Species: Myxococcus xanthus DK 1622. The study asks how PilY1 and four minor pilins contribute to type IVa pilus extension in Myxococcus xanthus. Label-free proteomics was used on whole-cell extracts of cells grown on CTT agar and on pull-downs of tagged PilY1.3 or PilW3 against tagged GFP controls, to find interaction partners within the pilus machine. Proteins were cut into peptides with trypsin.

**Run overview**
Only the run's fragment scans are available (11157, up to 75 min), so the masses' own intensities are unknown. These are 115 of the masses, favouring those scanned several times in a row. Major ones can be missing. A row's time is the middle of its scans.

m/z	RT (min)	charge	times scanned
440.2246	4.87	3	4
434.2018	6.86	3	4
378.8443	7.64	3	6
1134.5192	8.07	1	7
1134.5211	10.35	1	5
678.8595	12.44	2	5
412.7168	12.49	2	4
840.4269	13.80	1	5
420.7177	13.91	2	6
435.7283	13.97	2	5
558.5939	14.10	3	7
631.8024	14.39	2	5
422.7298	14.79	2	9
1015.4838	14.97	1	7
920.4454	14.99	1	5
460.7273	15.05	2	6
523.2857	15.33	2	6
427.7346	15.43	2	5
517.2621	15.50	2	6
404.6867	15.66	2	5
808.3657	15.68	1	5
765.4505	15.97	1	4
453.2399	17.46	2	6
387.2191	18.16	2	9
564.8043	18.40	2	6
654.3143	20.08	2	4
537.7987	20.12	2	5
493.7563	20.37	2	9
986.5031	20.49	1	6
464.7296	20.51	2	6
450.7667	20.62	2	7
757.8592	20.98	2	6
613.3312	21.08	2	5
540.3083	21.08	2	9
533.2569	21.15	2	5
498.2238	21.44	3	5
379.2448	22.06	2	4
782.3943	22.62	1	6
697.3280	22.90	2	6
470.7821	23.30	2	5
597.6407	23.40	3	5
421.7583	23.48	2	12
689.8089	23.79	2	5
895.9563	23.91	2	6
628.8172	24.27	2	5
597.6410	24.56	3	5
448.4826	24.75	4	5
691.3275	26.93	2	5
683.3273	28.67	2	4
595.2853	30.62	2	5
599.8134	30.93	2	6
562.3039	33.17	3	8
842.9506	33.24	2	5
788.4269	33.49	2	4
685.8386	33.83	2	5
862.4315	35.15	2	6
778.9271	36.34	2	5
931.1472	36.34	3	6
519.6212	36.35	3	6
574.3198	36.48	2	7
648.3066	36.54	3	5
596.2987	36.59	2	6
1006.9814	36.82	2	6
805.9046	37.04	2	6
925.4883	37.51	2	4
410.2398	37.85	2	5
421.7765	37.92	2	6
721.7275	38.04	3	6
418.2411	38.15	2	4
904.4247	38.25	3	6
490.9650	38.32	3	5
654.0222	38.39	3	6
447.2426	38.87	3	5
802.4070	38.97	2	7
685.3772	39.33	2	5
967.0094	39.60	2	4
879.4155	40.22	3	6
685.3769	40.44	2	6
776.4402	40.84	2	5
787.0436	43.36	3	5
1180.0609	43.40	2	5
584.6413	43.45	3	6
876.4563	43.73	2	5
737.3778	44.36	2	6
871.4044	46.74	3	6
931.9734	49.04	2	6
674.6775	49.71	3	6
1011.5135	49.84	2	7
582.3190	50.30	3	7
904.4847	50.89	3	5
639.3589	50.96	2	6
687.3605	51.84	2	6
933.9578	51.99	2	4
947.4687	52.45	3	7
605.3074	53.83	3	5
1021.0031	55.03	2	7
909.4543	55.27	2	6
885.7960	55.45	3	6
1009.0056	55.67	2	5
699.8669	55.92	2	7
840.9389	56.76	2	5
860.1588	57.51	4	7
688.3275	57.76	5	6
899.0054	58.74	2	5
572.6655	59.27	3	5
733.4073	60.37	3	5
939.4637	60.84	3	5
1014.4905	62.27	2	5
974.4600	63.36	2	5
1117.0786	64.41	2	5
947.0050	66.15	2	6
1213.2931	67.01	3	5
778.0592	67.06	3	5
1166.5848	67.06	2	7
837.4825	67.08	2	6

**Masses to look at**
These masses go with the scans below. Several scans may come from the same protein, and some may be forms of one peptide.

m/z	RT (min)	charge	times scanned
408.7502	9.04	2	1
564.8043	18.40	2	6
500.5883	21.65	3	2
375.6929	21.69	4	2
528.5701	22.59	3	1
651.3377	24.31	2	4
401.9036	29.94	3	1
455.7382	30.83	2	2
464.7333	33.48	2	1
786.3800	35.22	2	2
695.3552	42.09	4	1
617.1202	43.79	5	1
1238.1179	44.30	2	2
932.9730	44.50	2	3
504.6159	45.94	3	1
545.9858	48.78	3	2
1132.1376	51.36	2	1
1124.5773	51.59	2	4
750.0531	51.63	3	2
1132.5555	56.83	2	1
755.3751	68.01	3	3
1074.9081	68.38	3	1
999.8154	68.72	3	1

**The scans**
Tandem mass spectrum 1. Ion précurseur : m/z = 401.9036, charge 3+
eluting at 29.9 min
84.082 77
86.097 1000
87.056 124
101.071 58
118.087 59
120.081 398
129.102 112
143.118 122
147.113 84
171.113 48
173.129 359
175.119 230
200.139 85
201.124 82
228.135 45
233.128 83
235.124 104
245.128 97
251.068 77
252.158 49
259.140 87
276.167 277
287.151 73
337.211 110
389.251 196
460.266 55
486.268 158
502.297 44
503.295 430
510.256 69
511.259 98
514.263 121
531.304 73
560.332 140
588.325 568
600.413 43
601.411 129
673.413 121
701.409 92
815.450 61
Possible sequences: {"FRVGAGLNITR": "99%"}
Protein: Outer membrane protein P1 (MXAN_7040, Q1CWS0)
Annotated peaks:
86.097 immonium L/I
87.056 immonium N
120.081 immonium F
143.118 GL-CO internal
171.113 GL internal
175.119 y1
200.139 LN-CO internal
228.135 LN internal
259.140 y2-NH3
276.167 y2
287.151 b2-NH3
389.251 y3
460.266 b4
486.268 y4-NH3
503.295 y4
531.304 b5
560.332 a6
588.325 b6
673.413 a7
701.409 b7
815.450 b8

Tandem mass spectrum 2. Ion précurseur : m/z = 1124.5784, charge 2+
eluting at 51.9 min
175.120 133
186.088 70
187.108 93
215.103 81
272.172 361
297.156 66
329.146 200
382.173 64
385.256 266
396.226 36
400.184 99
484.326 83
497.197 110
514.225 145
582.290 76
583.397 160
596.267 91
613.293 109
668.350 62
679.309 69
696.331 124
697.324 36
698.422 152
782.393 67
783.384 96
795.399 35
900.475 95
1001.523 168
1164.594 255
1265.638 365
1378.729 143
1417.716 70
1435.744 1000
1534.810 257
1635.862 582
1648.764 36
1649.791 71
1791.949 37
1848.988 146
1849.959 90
Possible sequences: {"DVNAGGVTVGLTYTSDDVVLPR": "99%"}
Protein: Lipoprotein (MXAN_5297, Q1D1M5)
Annotated peaks:
175.120 y1
186.088 NA internal
187.108 a2
215.103 b2
272.172 y2
329.146 b3
382.173 b4-H2O
385.256 y3
400.184 b4
484.326 y4
497.197 b6-NH3
514.225 b6
583.397 y5
596.267 b7-NH3
613.293 b7
696.331 b8-H2O
697.324 b8-NH3
698.422 y6
795.399 b9-H2O
900.475 y8
1001.523 y9
1164.594 y10
1265.638 y11
1378.729 y12
1417.716 b15-H2O
1435.744 y13
1534.810 y14
1635.862 y15
1791.949 y17
1848.988 y18

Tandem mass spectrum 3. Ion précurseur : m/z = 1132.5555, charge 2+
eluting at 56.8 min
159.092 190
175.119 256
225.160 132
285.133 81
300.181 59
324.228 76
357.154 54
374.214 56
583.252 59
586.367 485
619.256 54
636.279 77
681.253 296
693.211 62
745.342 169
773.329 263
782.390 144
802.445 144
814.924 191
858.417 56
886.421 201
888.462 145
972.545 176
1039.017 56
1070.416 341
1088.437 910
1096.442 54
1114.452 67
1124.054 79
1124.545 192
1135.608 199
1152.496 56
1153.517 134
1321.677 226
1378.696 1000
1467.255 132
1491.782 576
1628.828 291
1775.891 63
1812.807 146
Possible sequences: {"STWNFHLGGEYGITDALQVR": "99%"}
Protein: Outer membrane protein P1 (MXAN_7040, Q1CWS0)
Annotated peaks:
159.092 immonium W
175.119 y1
285.133 FH internal
357.154 b3-H2O
586.367 y5
619.256 b5-NH3
636.279 b5
745.342 a6
773.329 b6
802.445 y7
814.924 y15²⁺
886.421 b7
888.462 y16²⁺
972.545 y9
1124.054 parent-NH3²⁺
1135.608 y10
1321.677 y12
1378.696 y13
1491.782 y14
1628.828 y15
1775.891 y16

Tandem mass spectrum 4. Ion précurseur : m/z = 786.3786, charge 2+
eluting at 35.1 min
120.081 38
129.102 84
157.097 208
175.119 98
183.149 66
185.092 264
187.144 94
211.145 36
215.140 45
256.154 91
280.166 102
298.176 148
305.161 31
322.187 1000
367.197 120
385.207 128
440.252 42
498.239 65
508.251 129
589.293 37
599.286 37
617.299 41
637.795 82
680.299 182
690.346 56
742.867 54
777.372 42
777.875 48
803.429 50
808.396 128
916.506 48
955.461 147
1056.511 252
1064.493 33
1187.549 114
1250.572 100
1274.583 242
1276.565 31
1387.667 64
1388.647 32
Possible sequences: {"SPISMTFKGDADFR": "99%"}
Protein: Outer membrane protein P1 (MXAN_7040, Q1CWS0)
Annotated peaks:
120.081 immonium F
157.097 a2
175.119 y1
183.149 PI-CO internal
185.092 b2
211.145 PI internal
280.166 b3-H2O
298.176 b3
305.161 y2-NH3
322.187 y2
367.197 b4-H2O
385.207 b4
498.239 b5-H2O
508.251 y4
599.286 b6-H2O
617.299 b6
637.795 y11²⁺
680.299 y6
742.867 y13²⁺
777.372 parent-H2O²⁺
777.875 parent-H2O²⁺ M+1
808.396 y7
955.461 y8
1056.511 y9
1187.549 y10
1250.572 b12
1274.583 y11
1387.667 y12
Likely interfering peptide: TLGSGQLLITGQAEGK (2+, m/z 786.93): b2 215.140, y6 589.293, y7 690.346, y8 803.429, y9 916.506

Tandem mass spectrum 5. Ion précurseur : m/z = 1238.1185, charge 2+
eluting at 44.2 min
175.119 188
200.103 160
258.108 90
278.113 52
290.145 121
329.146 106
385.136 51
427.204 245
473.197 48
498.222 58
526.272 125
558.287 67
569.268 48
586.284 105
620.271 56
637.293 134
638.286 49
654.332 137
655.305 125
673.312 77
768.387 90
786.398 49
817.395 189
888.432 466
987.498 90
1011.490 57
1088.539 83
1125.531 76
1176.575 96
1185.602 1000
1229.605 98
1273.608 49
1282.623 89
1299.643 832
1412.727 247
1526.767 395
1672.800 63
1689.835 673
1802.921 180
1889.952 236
Possible sequences: {"AQESGLSIYNINPTVAYQVHDR": "99%"}
Protein: Outer membrane protein P1 (MXAN_7040, Q1CWS0)
Annotated peaks:
175.119 y1
200.103 b2
258.108 QE internal
278.113 YN internal
290.145 y2
329.146 b3
427.204 y3
473.197 b5
526.272 y4
558.287 a6
586.284 b6
654.332 y5
655.305 b7-H2O
673.312 b7
768.387 b8-H2O
786.398 b8
817.395 y6
888.432 y7
987.498 y8
1088.539 y9
1185.602 y10
1229.605 parent-NH3²⁺
1273.608 b12-NH3
1282.623 y11-NH3
1299.643 y11
1412.727 y12
1526.767 y13
1672.800 y14-NH3
1689.835 y14
1802.921 y15
1889.952 y16

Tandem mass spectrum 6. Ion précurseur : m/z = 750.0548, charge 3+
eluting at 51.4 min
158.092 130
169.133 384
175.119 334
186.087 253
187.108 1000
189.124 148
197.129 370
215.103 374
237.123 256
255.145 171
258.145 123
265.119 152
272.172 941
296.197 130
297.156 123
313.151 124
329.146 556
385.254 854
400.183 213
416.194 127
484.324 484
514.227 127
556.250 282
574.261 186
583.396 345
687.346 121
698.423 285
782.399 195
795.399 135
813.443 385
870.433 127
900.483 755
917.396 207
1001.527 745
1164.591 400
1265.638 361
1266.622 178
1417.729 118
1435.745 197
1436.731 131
The same neutral mass as scan 2, in a different charge state and at about the same time. The peaks in common include that scan's y4, y5, y6, y8, y9, y10, y11 and y13.
Possible sequences: {"DVNAGGVTVGLTYTSDDVVLPR": "99%"}
Protein: Lipoprotein (MXAN_5297, Q1D1M5)
Annotated peaks:
158.092 y1-NH3
175.119 y1
186.087 NA internal
187.108 a2
215.103 b2
237.123 TY-CO internal
255.145 y2-NH3
258.145 GVT internal
265.119 TY internal
272.172 y2
329.146 b3
385.254 y3
400.183 b4
484.324 y4
514.227 b6
583.396 y5
698.423 y6
795.399 b9-H2O
813.443 y7
870.433 b10
900.483 y8
1001.527 y9
1164.591 y10
1265.638 y11
1417.729 y13-H2O
1435.745 y13

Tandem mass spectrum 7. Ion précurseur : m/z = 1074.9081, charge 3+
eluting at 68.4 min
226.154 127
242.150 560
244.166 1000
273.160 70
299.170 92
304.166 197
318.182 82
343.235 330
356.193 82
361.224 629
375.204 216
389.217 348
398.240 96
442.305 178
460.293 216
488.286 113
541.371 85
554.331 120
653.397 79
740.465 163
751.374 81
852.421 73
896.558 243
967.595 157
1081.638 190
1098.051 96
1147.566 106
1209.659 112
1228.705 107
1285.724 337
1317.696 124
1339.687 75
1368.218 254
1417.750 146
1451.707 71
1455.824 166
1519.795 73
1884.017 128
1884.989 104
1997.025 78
Possible sequences: {"ALGFVTSEGQVHLGGAGWGLGFNAGVQAVVVPK": "99%"}
Protein: Outer membrane protein P1 (MXAN_7040, Q1CWS0)
Annotated peaks:
226.154 y2-H2O
242.150 b3
244.166 y2
299.170 VQA internal
304.166 GFV internal
318.182 LGF internal
343.235 y3
356.193 AGVQ internal
361.224 a4
375.204 GLGF internal
389.217 b4
398.240 VQAV internal
442.305 y4
460.293 a5
488.286 b5
541.371 y5
740.465 y7
896.558 y9
967.595 y10
1081.638 y11
1209.659 y25²⁺
1228.705 y12
1285.724 y13
1317.696 y27²⁺
1368.218 y28²⁺
1417.750 y29²⁺
1455.824 y15
1519.795 y31²⁺
1884.017 y20

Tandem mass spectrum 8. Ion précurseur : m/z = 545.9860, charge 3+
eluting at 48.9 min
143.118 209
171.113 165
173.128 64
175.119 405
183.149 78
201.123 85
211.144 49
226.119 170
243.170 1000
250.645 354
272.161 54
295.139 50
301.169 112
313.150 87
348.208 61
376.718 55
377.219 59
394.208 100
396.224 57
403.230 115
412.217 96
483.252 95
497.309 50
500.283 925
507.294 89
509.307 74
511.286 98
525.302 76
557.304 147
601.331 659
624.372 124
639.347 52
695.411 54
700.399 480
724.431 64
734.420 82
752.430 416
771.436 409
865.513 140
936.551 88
Possible sequences: {"LPQSVVAGIAVTPLDR": "98%"}
Protein: Outer membrane protein P1 (MXAN_7040, Q1CWS0)
Annotated peaks:
143.118 VA-CO internal
171.113 VA internal
173.128 VT-CO internal
175.119 y1
183.149 a2
201.123 VT internal
211.144 b2
226.119 PQ internal
250.645 y4²⁺
272.161 AVT internal
295.139 PQS-H2O internal
301.169 y5²⁺
313.150 PQS internal
377.219 y7-H2O²⁺
403.230 y3
412.217 PQSV internal
483.252 y4-NH3
497.309 a5
500.283 y4
507.294 b5-H2O
511.286 PQSVV internal
525.302 b5
601.331 y5
624.372 b6
695.411 b7
700.399 y6
724.431 a8
734.420 b8-H2O
752.430 b8
771.436 y7
865.513 b9
936.551 b10

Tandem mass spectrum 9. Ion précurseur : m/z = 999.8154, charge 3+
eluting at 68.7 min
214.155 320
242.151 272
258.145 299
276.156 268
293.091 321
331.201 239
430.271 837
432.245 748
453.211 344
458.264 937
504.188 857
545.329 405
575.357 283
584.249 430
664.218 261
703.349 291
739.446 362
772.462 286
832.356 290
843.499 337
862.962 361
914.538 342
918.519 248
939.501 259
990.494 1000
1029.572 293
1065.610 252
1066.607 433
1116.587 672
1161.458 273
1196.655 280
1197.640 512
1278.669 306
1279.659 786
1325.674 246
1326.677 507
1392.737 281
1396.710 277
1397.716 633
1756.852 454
Possible sequences: {"SSGMANAAAAWLDDSSAIYSNAANILGVEK": "90%"}
Protein: Outer membrane protein P1 (MXAN_7040, Q1CWS0)
Annotated peaks:
258.145 y2-H2O
276.156 y2
432.245 y4
545.329 y5
772.462 y7
832.356 b10
843.499 y8
914.538 y9
990.494 y19²⁺
1278.669 y12

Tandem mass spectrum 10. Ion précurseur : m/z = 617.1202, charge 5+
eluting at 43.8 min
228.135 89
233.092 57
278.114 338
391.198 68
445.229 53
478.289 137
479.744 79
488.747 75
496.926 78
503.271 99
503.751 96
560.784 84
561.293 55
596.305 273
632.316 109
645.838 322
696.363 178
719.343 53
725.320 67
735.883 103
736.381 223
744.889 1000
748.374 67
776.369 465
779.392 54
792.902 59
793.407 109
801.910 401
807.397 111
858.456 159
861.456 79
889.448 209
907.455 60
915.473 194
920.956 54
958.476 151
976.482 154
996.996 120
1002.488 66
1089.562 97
Possible sequences: {"FRAQESGLSIYNINPTVAYQVHDRFR": "99%"}
Protein: Outer membrane protein P1 (MXAN_7040, Q1CWS0)
Annotated peaks:
228.135 NI internal
278.114 YN internal
391.198 IYN internal
445.229 b8²⁺
478.289 y3
479.744 b9-H2O²⁺
488.747 b9²⁺
496.926 y12³⁺
503.271 b4
560.784 y8²⁺
596.305 y9²⁺
632.316 b5
645.838 y10²⁺
696.363 y11²⁺
719.343 b6
735.883 y12-H2O²⁺
736.381 y12-NH3²⁺
744.889 y12²⁺
748.374 a7
776.369 b7
792.902 y13-H2O²⁺
793.407 y13-NH3²⁺
801.910 y13²⁺
858.456 y14²⁺
861.456 a8
889.448 b8
915.473 y15²⁺
958.476 b9-H2O
976.482 b9
996.996 y16²⁺
1089.562 b10

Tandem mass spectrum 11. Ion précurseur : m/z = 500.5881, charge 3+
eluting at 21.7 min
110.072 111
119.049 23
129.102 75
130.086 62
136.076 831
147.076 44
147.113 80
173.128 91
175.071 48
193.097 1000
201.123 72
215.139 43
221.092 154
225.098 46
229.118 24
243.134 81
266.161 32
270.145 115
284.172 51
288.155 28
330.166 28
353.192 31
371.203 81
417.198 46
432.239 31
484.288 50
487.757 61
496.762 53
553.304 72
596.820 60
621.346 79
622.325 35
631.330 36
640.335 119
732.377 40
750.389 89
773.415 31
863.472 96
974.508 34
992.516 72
Possible sequences: {"GYSSLELEHLSHK": "99%"}
Protein: Membrane protein (MXAN_6083, Q1CZF5)
Annotated peaks:
110.072 immonium H
129.102 y1-H2O
130.086 y1-NH3
136.076 immonium Y
147.076 SS-CO internal
147.113 y1
173.128 SL-CO internal
175.071 SS internal
193.097 a2
201.123 SL internal
215.139 LE-CO internal
221.092 b2
225.098 SH internal
243.134 LE internal
266.161 y2-H2O
270.145 SSL-H2O internal
284.172 y2
288.155 SSL internal
330.166 SLE internal
353.192 y3-H2O
371.203 y3
417.198 SSLE internal
432.239 y7²⁺
484.288 y4
487.757 y8-H2O²⁺
496.762 y8²⁺
553.304 y9²⁺
596.820 y10²⁺
621.346 y5
631.330 y11-H2O²⁺
640.335 y11²⁺
732.377 y6-H2O
750.389 y6
863.472 y7
974.508 y8-H2O
992.516 y8

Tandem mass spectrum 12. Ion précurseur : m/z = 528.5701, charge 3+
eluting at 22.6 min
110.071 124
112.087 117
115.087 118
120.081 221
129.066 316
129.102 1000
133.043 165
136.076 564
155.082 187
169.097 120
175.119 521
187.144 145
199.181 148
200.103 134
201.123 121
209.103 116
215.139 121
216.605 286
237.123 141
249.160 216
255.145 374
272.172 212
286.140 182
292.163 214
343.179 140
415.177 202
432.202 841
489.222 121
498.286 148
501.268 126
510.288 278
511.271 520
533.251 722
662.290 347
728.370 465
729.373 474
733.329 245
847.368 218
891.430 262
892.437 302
Possible sequences: {"GAAC(cam)TYLNAETPC(cam)R": "99%"}
Protein: Lipoprotein (MXAN_5297, Q1D1M5)
Annotated peaks:
112.087 immonium R-NH3
129.066 b2
133.043 immonium C(cam)
136.076 immonium Y
175.119 y1
200.103 b3
216.605 y3²⁺
415.177 y3-NH3
432.202 y3
533.251 y4
662.290 y5
733.329 y6
847.368 y7

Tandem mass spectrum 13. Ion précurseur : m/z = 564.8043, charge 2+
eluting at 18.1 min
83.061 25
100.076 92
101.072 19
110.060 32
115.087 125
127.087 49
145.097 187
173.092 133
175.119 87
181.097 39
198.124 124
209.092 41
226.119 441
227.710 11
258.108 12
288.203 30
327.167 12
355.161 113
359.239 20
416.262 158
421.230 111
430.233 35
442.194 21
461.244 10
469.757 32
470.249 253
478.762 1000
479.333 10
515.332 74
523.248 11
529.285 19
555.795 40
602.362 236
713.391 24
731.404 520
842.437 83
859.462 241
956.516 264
Possible sequences: {"ATPQESVGALR": "99%"}
Protein: Lipoprotein (MXAN_5297, Q1D1M5)
Annotated peaks:
101.072 immonium Q
145.097 a2
173.092 b2
175.119 y1
198.124 PQ-CO internal
226.119 PQ internal
258.108 QE internal
288.203 y2
327.167 TPQ internal
355.161 PQE internal
359.239 y3
416.262 y4
421.230 y8-H2O²⁺
430.233 y8²⁺
442.194 PQES internal
469.757 y9-H2O²⁺
470.249 y9-NH3²⁺
478.762 y9²⁺
515.332 y5
529.285 y10²⁺
555.795 parent-H2O²⁺
602.362 y6
713.391 y7-H2O
731.404 y7
842.437 y8-NH3
859.462 y8
956.516 y9

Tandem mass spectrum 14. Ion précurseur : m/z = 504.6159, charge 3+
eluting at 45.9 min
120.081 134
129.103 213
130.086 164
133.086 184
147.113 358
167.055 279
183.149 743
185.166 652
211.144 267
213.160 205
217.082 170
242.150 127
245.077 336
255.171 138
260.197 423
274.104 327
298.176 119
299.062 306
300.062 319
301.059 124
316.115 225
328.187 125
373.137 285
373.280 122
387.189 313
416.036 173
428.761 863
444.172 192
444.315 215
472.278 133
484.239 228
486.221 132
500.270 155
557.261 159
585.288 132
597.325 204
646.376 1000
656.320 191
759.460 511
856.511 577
Possible sequences: {"LVDEAGAPLSDALLK": "99%"}
Protein: Lipoprotein (MXAN_5297, Q1D1M5)
Annotated peaks:
129.103 y1-H2O
130.086 y1-NH3
147.113 y1
183.149 PL-CO internal
185.166 a2
211.144 PL internal
213.160 b2
217.082 DE-CO internal
245.077 DE internal
260.197 y2
274.104 SDA internal
298.176 PLS internal
316.115 DEA internal
328.187 b3
373.137 DEAG internal
373.280 y3
387.189 LSDA internal
428.761 y8²⁺
444.315 y4
484.239 PLSDA internal
585.288 b6
597.325 PLSDAL internal
646.376 y6
656.320 b7
759.460 y7
856.511 y8

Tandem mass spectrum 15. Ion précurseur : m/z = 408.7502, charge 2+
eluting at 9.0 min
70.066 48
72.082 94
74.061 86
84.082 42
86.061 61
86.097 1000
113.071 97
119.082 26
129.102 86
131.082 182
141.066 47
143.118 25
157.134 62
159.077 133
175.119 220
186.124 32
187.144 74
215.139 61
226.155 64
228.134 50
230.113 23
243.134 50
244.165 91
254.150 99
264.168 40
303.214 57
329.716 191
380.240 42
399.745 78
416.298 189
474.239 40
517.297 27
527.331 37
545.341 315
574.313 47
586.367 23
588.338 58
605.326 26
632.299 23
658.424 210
Possible sequences: {"GTLEIKR": "50%", "GTLELKR": "50%"}
The sequence fits with Ile and with Leu.
Protein: Outer membrane protein P1 (MXAN_7040, Q1CWS0)
Annotated peaks (best match):
74.061 immonium T
84.082 immonium K-NH3
86.097 immonium L/I
131.082 a2
141.066 b2-H2O
159.077 b2
175.119 y1
187.144 TL-CO internal
215.139 TL internal
243.134 LE internal
244.165 a3
254.150 b3-H2O
264.168 y4-H2O²⁺
303.214 y2
329.716 y5²⁺
380.240 y6²⁺
399.745 parent-H2O²⁺
416.298 y3
527.331 y4-H2O
545.341 y4
658.424 y5

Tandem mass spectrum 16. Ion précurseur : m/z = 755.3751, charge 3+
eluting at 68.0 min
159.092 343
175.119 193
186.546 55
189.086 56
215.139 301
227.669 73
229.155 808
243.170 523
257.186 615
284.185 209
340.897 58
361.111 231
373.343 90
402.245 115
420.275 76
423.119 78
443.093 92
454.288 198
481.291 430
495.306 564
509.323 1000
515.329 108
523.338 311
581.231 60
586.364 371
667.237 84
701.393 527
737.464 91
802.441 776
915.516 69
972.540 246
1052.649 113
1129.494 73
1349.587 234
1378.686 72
Same neutral mass as scan 3, in a different charge state, but 11 min later. Shared peaks include scan 3's y1, y5, y7, y9 and y13.
Possible sequences: {"STWNFHLGGEYGITDALQVR": "99%"}
Protein: Outer membrane protein P1 (MXAN_7040, Q1CWS0)
Annotated peaks:
159.092 immonium W
175.119 y1
189.086 b2
402.245 y3
515.329 y4
586.364 y5
701.393 y6
802.441 y7
915.516 y8
972.540 y9
1129.494 b10
1349.587 b12
1378.686 y13

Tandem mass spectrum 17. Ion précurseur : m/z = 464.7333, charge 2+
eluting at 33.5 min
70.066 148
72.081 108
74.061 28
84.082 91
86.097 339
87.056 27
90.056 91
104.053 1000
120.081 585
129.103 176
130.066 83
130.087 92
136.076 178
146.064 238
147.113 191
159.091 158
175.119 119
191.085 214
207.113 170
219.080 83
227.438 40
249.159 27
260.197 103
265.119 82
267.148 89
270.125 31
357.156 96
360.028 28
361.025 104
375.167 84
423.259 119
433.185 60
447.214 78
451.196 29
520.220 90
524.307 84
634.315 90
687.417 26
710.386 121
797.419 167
Possible sequences: {"MSWTYIK": "99%"}
Protein: Cyclase/dehydrase (MXAN_4454, Q1D3Z8)
Annotated peaks:
74.061 immonium T
84.082 immonium K-NH3
86.097 immonium L/I
104.053 immonium M
129.103 y1-H2O
130.087 y1-NH3
136.076 immonium Y
147.113 y1
159.091 immonium W
191.085 a2
219.080 b2
260.197 y2
265.119 TY internal
357.156 SWT-H2O internal
375.167 SWT internal
423.259 y3
433.185 WTY-H2O internal
451.196 WTY internal
524.307 y4
710.386 y5
797.419 y6

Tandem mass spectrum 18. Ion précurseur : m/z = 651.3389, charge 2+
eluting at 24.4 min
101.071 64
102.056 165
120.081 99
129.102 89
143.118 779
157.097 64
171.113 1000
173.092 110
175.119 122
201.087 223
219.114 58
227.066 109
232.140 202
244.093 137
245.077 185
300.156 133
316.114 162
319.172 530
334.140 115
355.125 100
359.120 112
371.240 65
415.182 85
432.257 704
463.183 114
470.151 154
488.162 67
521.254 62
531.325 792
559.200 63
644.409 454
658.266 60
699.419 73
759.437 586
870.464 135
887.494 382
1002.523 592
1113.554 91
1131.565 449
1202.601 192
Possible sequences: {"VAEDQDIVLSGR": "99%"}
Protein: Lipoprotein (MXAN_5297, Q1D1M5)
Annotated peaks:
101.071 immonium Q
102.056 immonium E
143.118 a2
171.113 b2
173.092 AE-CO internal
175.119 y1
201.087 AE internal
227.066 ED-H2O internal
232.140 y2
244.093 DQ internal
245.077 ED internal
300.156 b3
316.114 AED internal
319.172 y3
359.120 DQD internal
415.182 b4
432.257 y4
488.162 EDQD internal
531.325 y5
644.409 y6
658.266 b6
759.437 y7
870.464 y8-NH3
887.494 y8
1002.523 y9
1113.554 y10-H2O
1131.565 y10
1202.601 y11

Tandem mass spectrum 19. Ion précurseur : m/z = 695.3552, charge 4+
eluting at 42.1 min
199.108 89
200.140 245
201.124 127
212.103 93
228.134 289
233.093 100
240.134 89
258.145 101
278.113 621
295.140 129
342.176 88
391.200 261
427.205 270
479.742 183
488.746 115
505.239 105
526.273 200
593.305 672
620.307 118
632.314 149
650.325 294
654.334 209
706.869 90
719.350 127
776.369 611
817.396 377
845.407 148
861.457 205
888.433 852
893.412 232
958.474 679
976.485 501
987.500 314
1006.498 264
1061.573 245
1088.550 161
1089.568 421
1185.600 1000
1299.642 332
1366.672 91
Relative to scan 5, this peptide measures about 303.17 Da heavier. Shared peaks include scan 5's y4, y5, y6, y7, y8, y9, y10 and y11. Shifted by that mass: that scan's b3 to 632.314 (b5 here), b5 to 776.369 (b7 here), b7 to 976.485 (b9 here), b8 to 1089.568 (b10 here).
Possible sequences: {"FRAQESGLSIYNINPTVAYQVHDR": "99%"}
Protein: Outer membrane protein P1 (MXAN_7040, Q1CWS0)
Annotated peaks:
199.108 PT internal
200.140 NI-CO internal
201.124 LS internal
212.103 NP internal
228.134 NI internal
240.134 SGL-H2O internal
258.145 SGL internal
278.113 YN internal
342.176 NIN internal
391.200 IYN internal
427.205 y3
479.742 b9-H2O²⁺
488.746 b9²⁺
505.239 YNIN internal
526.273 y4
593.305 y10²⁺
632.314 b5
650.325 y11²⁺
654.334 y5
706.869 y12²⁺
719.350 b6
776.369 b7
817.396 y6
888.433 y7
958.474 b9-H2O
976.485 b9
987.500 y8
1061.573 a10
1088.550 y9
1089.568 b10
1185.600 y10
1299.642 y11
1366.672 b12

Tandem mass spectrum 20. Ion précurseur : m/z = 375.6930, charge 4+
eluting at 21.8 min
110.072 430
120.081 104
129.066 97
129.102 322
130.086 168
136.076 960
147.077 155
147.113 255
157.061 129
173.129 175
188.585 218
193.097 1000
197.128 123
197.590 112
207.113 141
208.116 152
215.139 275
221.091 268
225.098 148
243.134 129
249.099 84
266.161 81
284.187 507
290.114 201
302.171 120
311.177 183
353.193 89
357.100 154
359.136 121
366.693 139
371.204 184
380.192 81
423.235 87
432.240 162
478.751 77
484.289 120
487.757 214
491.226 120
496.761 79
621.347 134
Same neutral mass as scan 11, at another charge and at about the same time. The peaks in common include scan 11's b2, y1, y3, y4, y5, y7²⁺ and y8²⁺.
Possible sequences: {"GYSSLELEHLSHK": "99%"}
Protein: Membrane protein (MXAN_6083, Q1CZF5)
Annotated peaks:
110.072 immonium H
129.102 y1-H2O
130.086 y1-NH3
136.076 immonium Y
147.113 y1
193.097 a2
215.139 LE-CO internal
221.091 b2
225.098 SH internal
243.134 LE internal
266.161 y2-H2O
290.114 b3-H2O
302.171 y5-H2O²⁺
311.177 y5²⁺
353.193 y3-H2O
366.693 y6-H2O²⁺
371.204 y3
380.192 LEH internal
423.235 y7-H2O²⁺
432.240 y7²⁺
484.289 y4
487.757 y8-H2O²⁺
496.761 y8²⁺
621.347 y5

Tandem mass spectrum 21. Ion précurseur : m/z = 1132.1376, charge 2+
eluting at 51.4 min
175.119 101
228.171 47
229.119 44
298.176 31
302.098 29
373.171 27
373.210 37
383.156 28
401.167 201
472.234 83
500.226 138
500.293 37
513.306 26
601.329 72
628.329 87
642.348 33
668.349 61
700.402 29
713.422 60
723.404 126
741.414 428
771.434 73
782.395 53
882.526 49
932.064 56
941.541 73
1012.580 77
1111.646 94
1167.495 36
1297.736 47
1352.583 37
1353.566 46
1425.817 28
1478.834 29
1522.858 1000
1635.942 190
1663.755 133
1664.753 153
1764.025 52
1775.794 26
Relative to scan 8, the neutral mass is about 627.32 Da heavier. Recurring here: scan 8's y1, y5, y6 and y7.
Possible sequences: {"VEGDVKLPQSVVAGIAVTPLDR": "99%"}
Protein: Outer membrane protein P1 (MXAN_7040, Q1CWS0)
Annotated peaks:
175.119 y1
228.171 VK internal
229.119 b2
298.176 VTP internal
302.098 EGD internal
373.171 a4
383.156 b4-H2O
401.167 b4
601.329 y5
628.329 b6
700.402 y6
713.422 a7
723.404 b7-H2O
741.414 b7
771.434 y7
882.526 y17²⁺
932.064 y18²⁺
941.541 y9
1012.580 y10
1111.646 y11
1297.736 y13
1425.817 y14
1522.858 y15
1635.942 y16

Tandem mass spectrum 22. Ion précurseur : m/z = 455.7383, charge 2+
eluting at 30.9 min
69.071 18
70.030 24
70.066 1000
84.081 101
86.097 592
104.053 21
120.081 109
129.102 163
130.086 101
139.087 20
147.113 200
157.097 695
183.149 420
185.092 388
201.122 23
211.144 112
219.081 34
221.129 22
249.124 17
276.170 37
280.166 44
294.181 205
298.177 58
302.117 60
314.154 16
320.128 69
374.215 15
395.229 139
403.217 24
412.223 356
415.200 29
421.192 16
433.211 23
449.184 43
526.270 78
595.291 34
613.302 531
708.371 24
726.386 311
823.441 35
Relative to scan 4, this peptide measures about 661.28 Da lighter. Recurring here: that scan's b2 and b3. Shifted by that mass: that scan's y7 to 147.113 (y1 here), y8 to 294.181 (y2 here), y9 to 395.229 (y3 here), y10 to 526.270 (y4 here), y11 to 613.302 (y5 here).
Possible sequences: {"SPISMTFK": "99%"}
Protein: Outer membrane protein P1 (MXAN_7040, Q1CWS0)
Annotated peaks:
70.066 immonium P
84.081 immonium K-NH3
86.097 immonium L/I
104.053 immonium M
120.081 immonium F
129.102 y1-H2O
130.086 y1-NH3
147.113 y1
157.097 a2
183.149 PI-CO internal
185.092 b2
201.122 IS internal
211.144 PI internal
219.081 SM internal
221.129 TF-CO internal
249.124 TF internal
276.170 y2-H2O
280.166 b3-H2O
294.181 y2
298.177 b3
302.117 SMT-H2O internal
320.128 SMT internal
395.229 y3
403.217 y7-H2O²⁺
412.223 y7²⁺
433.211 ISMT internal
526.270 y4
595.291 y5-H2O
613.302 y5
708.371 y6-H2O
726.386 y6
823.441 y7

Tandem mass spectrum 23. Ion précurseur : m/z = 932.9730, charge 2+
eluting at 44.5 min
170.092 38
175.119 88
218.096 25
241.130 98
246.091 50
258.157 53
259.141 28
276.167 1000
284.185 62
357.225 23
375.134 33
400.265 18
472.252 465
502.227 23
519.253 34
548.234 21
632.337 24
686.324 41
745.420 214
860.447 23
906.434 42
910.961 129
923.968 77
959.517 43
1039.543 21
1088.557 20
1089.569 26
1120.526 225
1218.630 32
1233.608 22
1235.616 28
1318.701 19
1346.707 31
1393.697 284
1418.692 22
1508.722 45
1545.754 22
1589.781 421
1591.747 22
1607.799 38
Possible sequences: {"TRVDGTFEVDLLGADTR": "99%"}
Protein: Lipoprotein (MXAN_5297, Q1D1M5)
Annotated peaks:
175.119 y1
241.130 b2-NH3
258.157 b2
259.141 y2-NH3
276.167 y2
357.225 b3
472.252 b4
502.227 y5-NH3
519.253 y5
632.337 y6
745.420 y7
860.447 y8
906.434 b8
923.968 parent-H2O²⁺
959.517 y9
1088.557 y10
1089.569 y10 M+1
1120.526 b10
1233.608 b11
1235.616 y11
1318.701 a12
1346.707 b12
1393.697 y13
1508.722 y14
1589.781 b15
1607.799 y15

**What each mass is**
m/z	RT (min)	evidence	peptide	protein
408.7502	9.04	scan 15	GTLEIKR (I or L uncertain)	Outer membrane protein P1 (Q1CWS0)
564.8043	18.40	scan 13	ATPQESVGALR	Lipoprotein (Q1D1M5)
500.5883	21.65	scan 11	GYSSLELEHLSHK	Membrane protein (Q1CZF5)
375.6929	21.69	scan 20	GYSSLELEHLSHK	Membrane protein (Q1CZF5)
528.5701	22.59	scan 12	GAAC(cam)TYLNAETPC(cam)R	Lipoprotein (Q1D1M5)
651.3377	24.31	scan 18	VAEDQDIVLSGR	Lipoprotein (Q1D1M5)
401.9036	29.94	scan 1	FRVGAGLNITR	Outer membrane protein P1 (Q1CWS0)
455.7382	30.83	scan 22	SPISMTFK	Outer membrane protein P1 (Q1CWS0)
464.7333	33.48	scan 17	MSWTYIK	Cyclase/dehydrase (Q1D3Z8)
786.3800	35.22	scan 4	SPISMTFKGDADFR	Outer membrane protein P1 (Q1CWS0)
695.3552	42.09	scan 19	FRAQESGLSIYNINPTVAYQVHDR	Outer membrane protein P1 (Q1CWS0)
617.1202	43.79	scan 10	FRAQESGLSIYNINPTVAYQVHDRFR	Outer membrane protein P1 (Q1CWS0)
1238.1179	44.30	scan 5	AQESGLSIYNINPTVAYQVHDR	Outer membrane protein P1 (Q1CWS0)
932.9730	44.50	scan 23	TRVDGTFEVDLLGADTR	Lipoprotein (Q1D1M5)
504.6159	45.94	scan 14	LVDEAGAPLSDALLK	Lipoprotein (Q1D1M5)
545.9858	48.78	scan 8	LPQSVVAGIAVTPLDR	Outer membrane protein P1 (Q1CWS0)
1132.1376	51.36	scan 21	VEGDVKLPQSVVAGIAVTPLDR	Outer membrane protein P1 (Q1CWS0)
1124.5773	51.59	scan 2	DVNAGGVTVGLTYTSDDVVLPR	Lipoprotein (Q1D1M5)
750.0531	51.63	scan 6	DVNAGGVTVGLTYTSDDVVLPR	Lipoprotein (Q1D1M5)
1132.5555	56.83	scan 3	STWNFHLGGEYGITDALQVR	Outer membrane protein P1 (Q1CWS0)
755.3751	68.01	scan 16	STWNFHLGGEYGITDALQVR	Outer membrane protein P1 (Q1CWS0)
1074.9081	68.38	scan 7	ALGFVTSEGQVHLGGAGWGLGFNAGVQAVVVPK	Outer membrane protein P1 (Q1CWS0)
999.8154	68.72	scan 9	SSGMANAAAAWLDDSSAIYSNAANILGVEK	Outer membrane protein P1 (Q1CWS0)

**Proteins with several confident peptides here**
- Scans 1, 3, 4, 5, 7, 8, 9, 10, 15, 16, 19, 21 and 22: 12 peptides of Outer membrane protein P1 (MXAN_7040, Q1CWS0). These scans cover residues 30-59, 129-203, 213-226, 241-262 and 300-319 of its 397 residues.
- Scans 2, 6, 12, 13, 14, 18 and 23: 6 peptides of Lipoprotein (MXAN_5297, Q1D1M5). These scans cover residues 10-36, 59-75, 190-211, 220-233 and 323-333 of its 343 residues.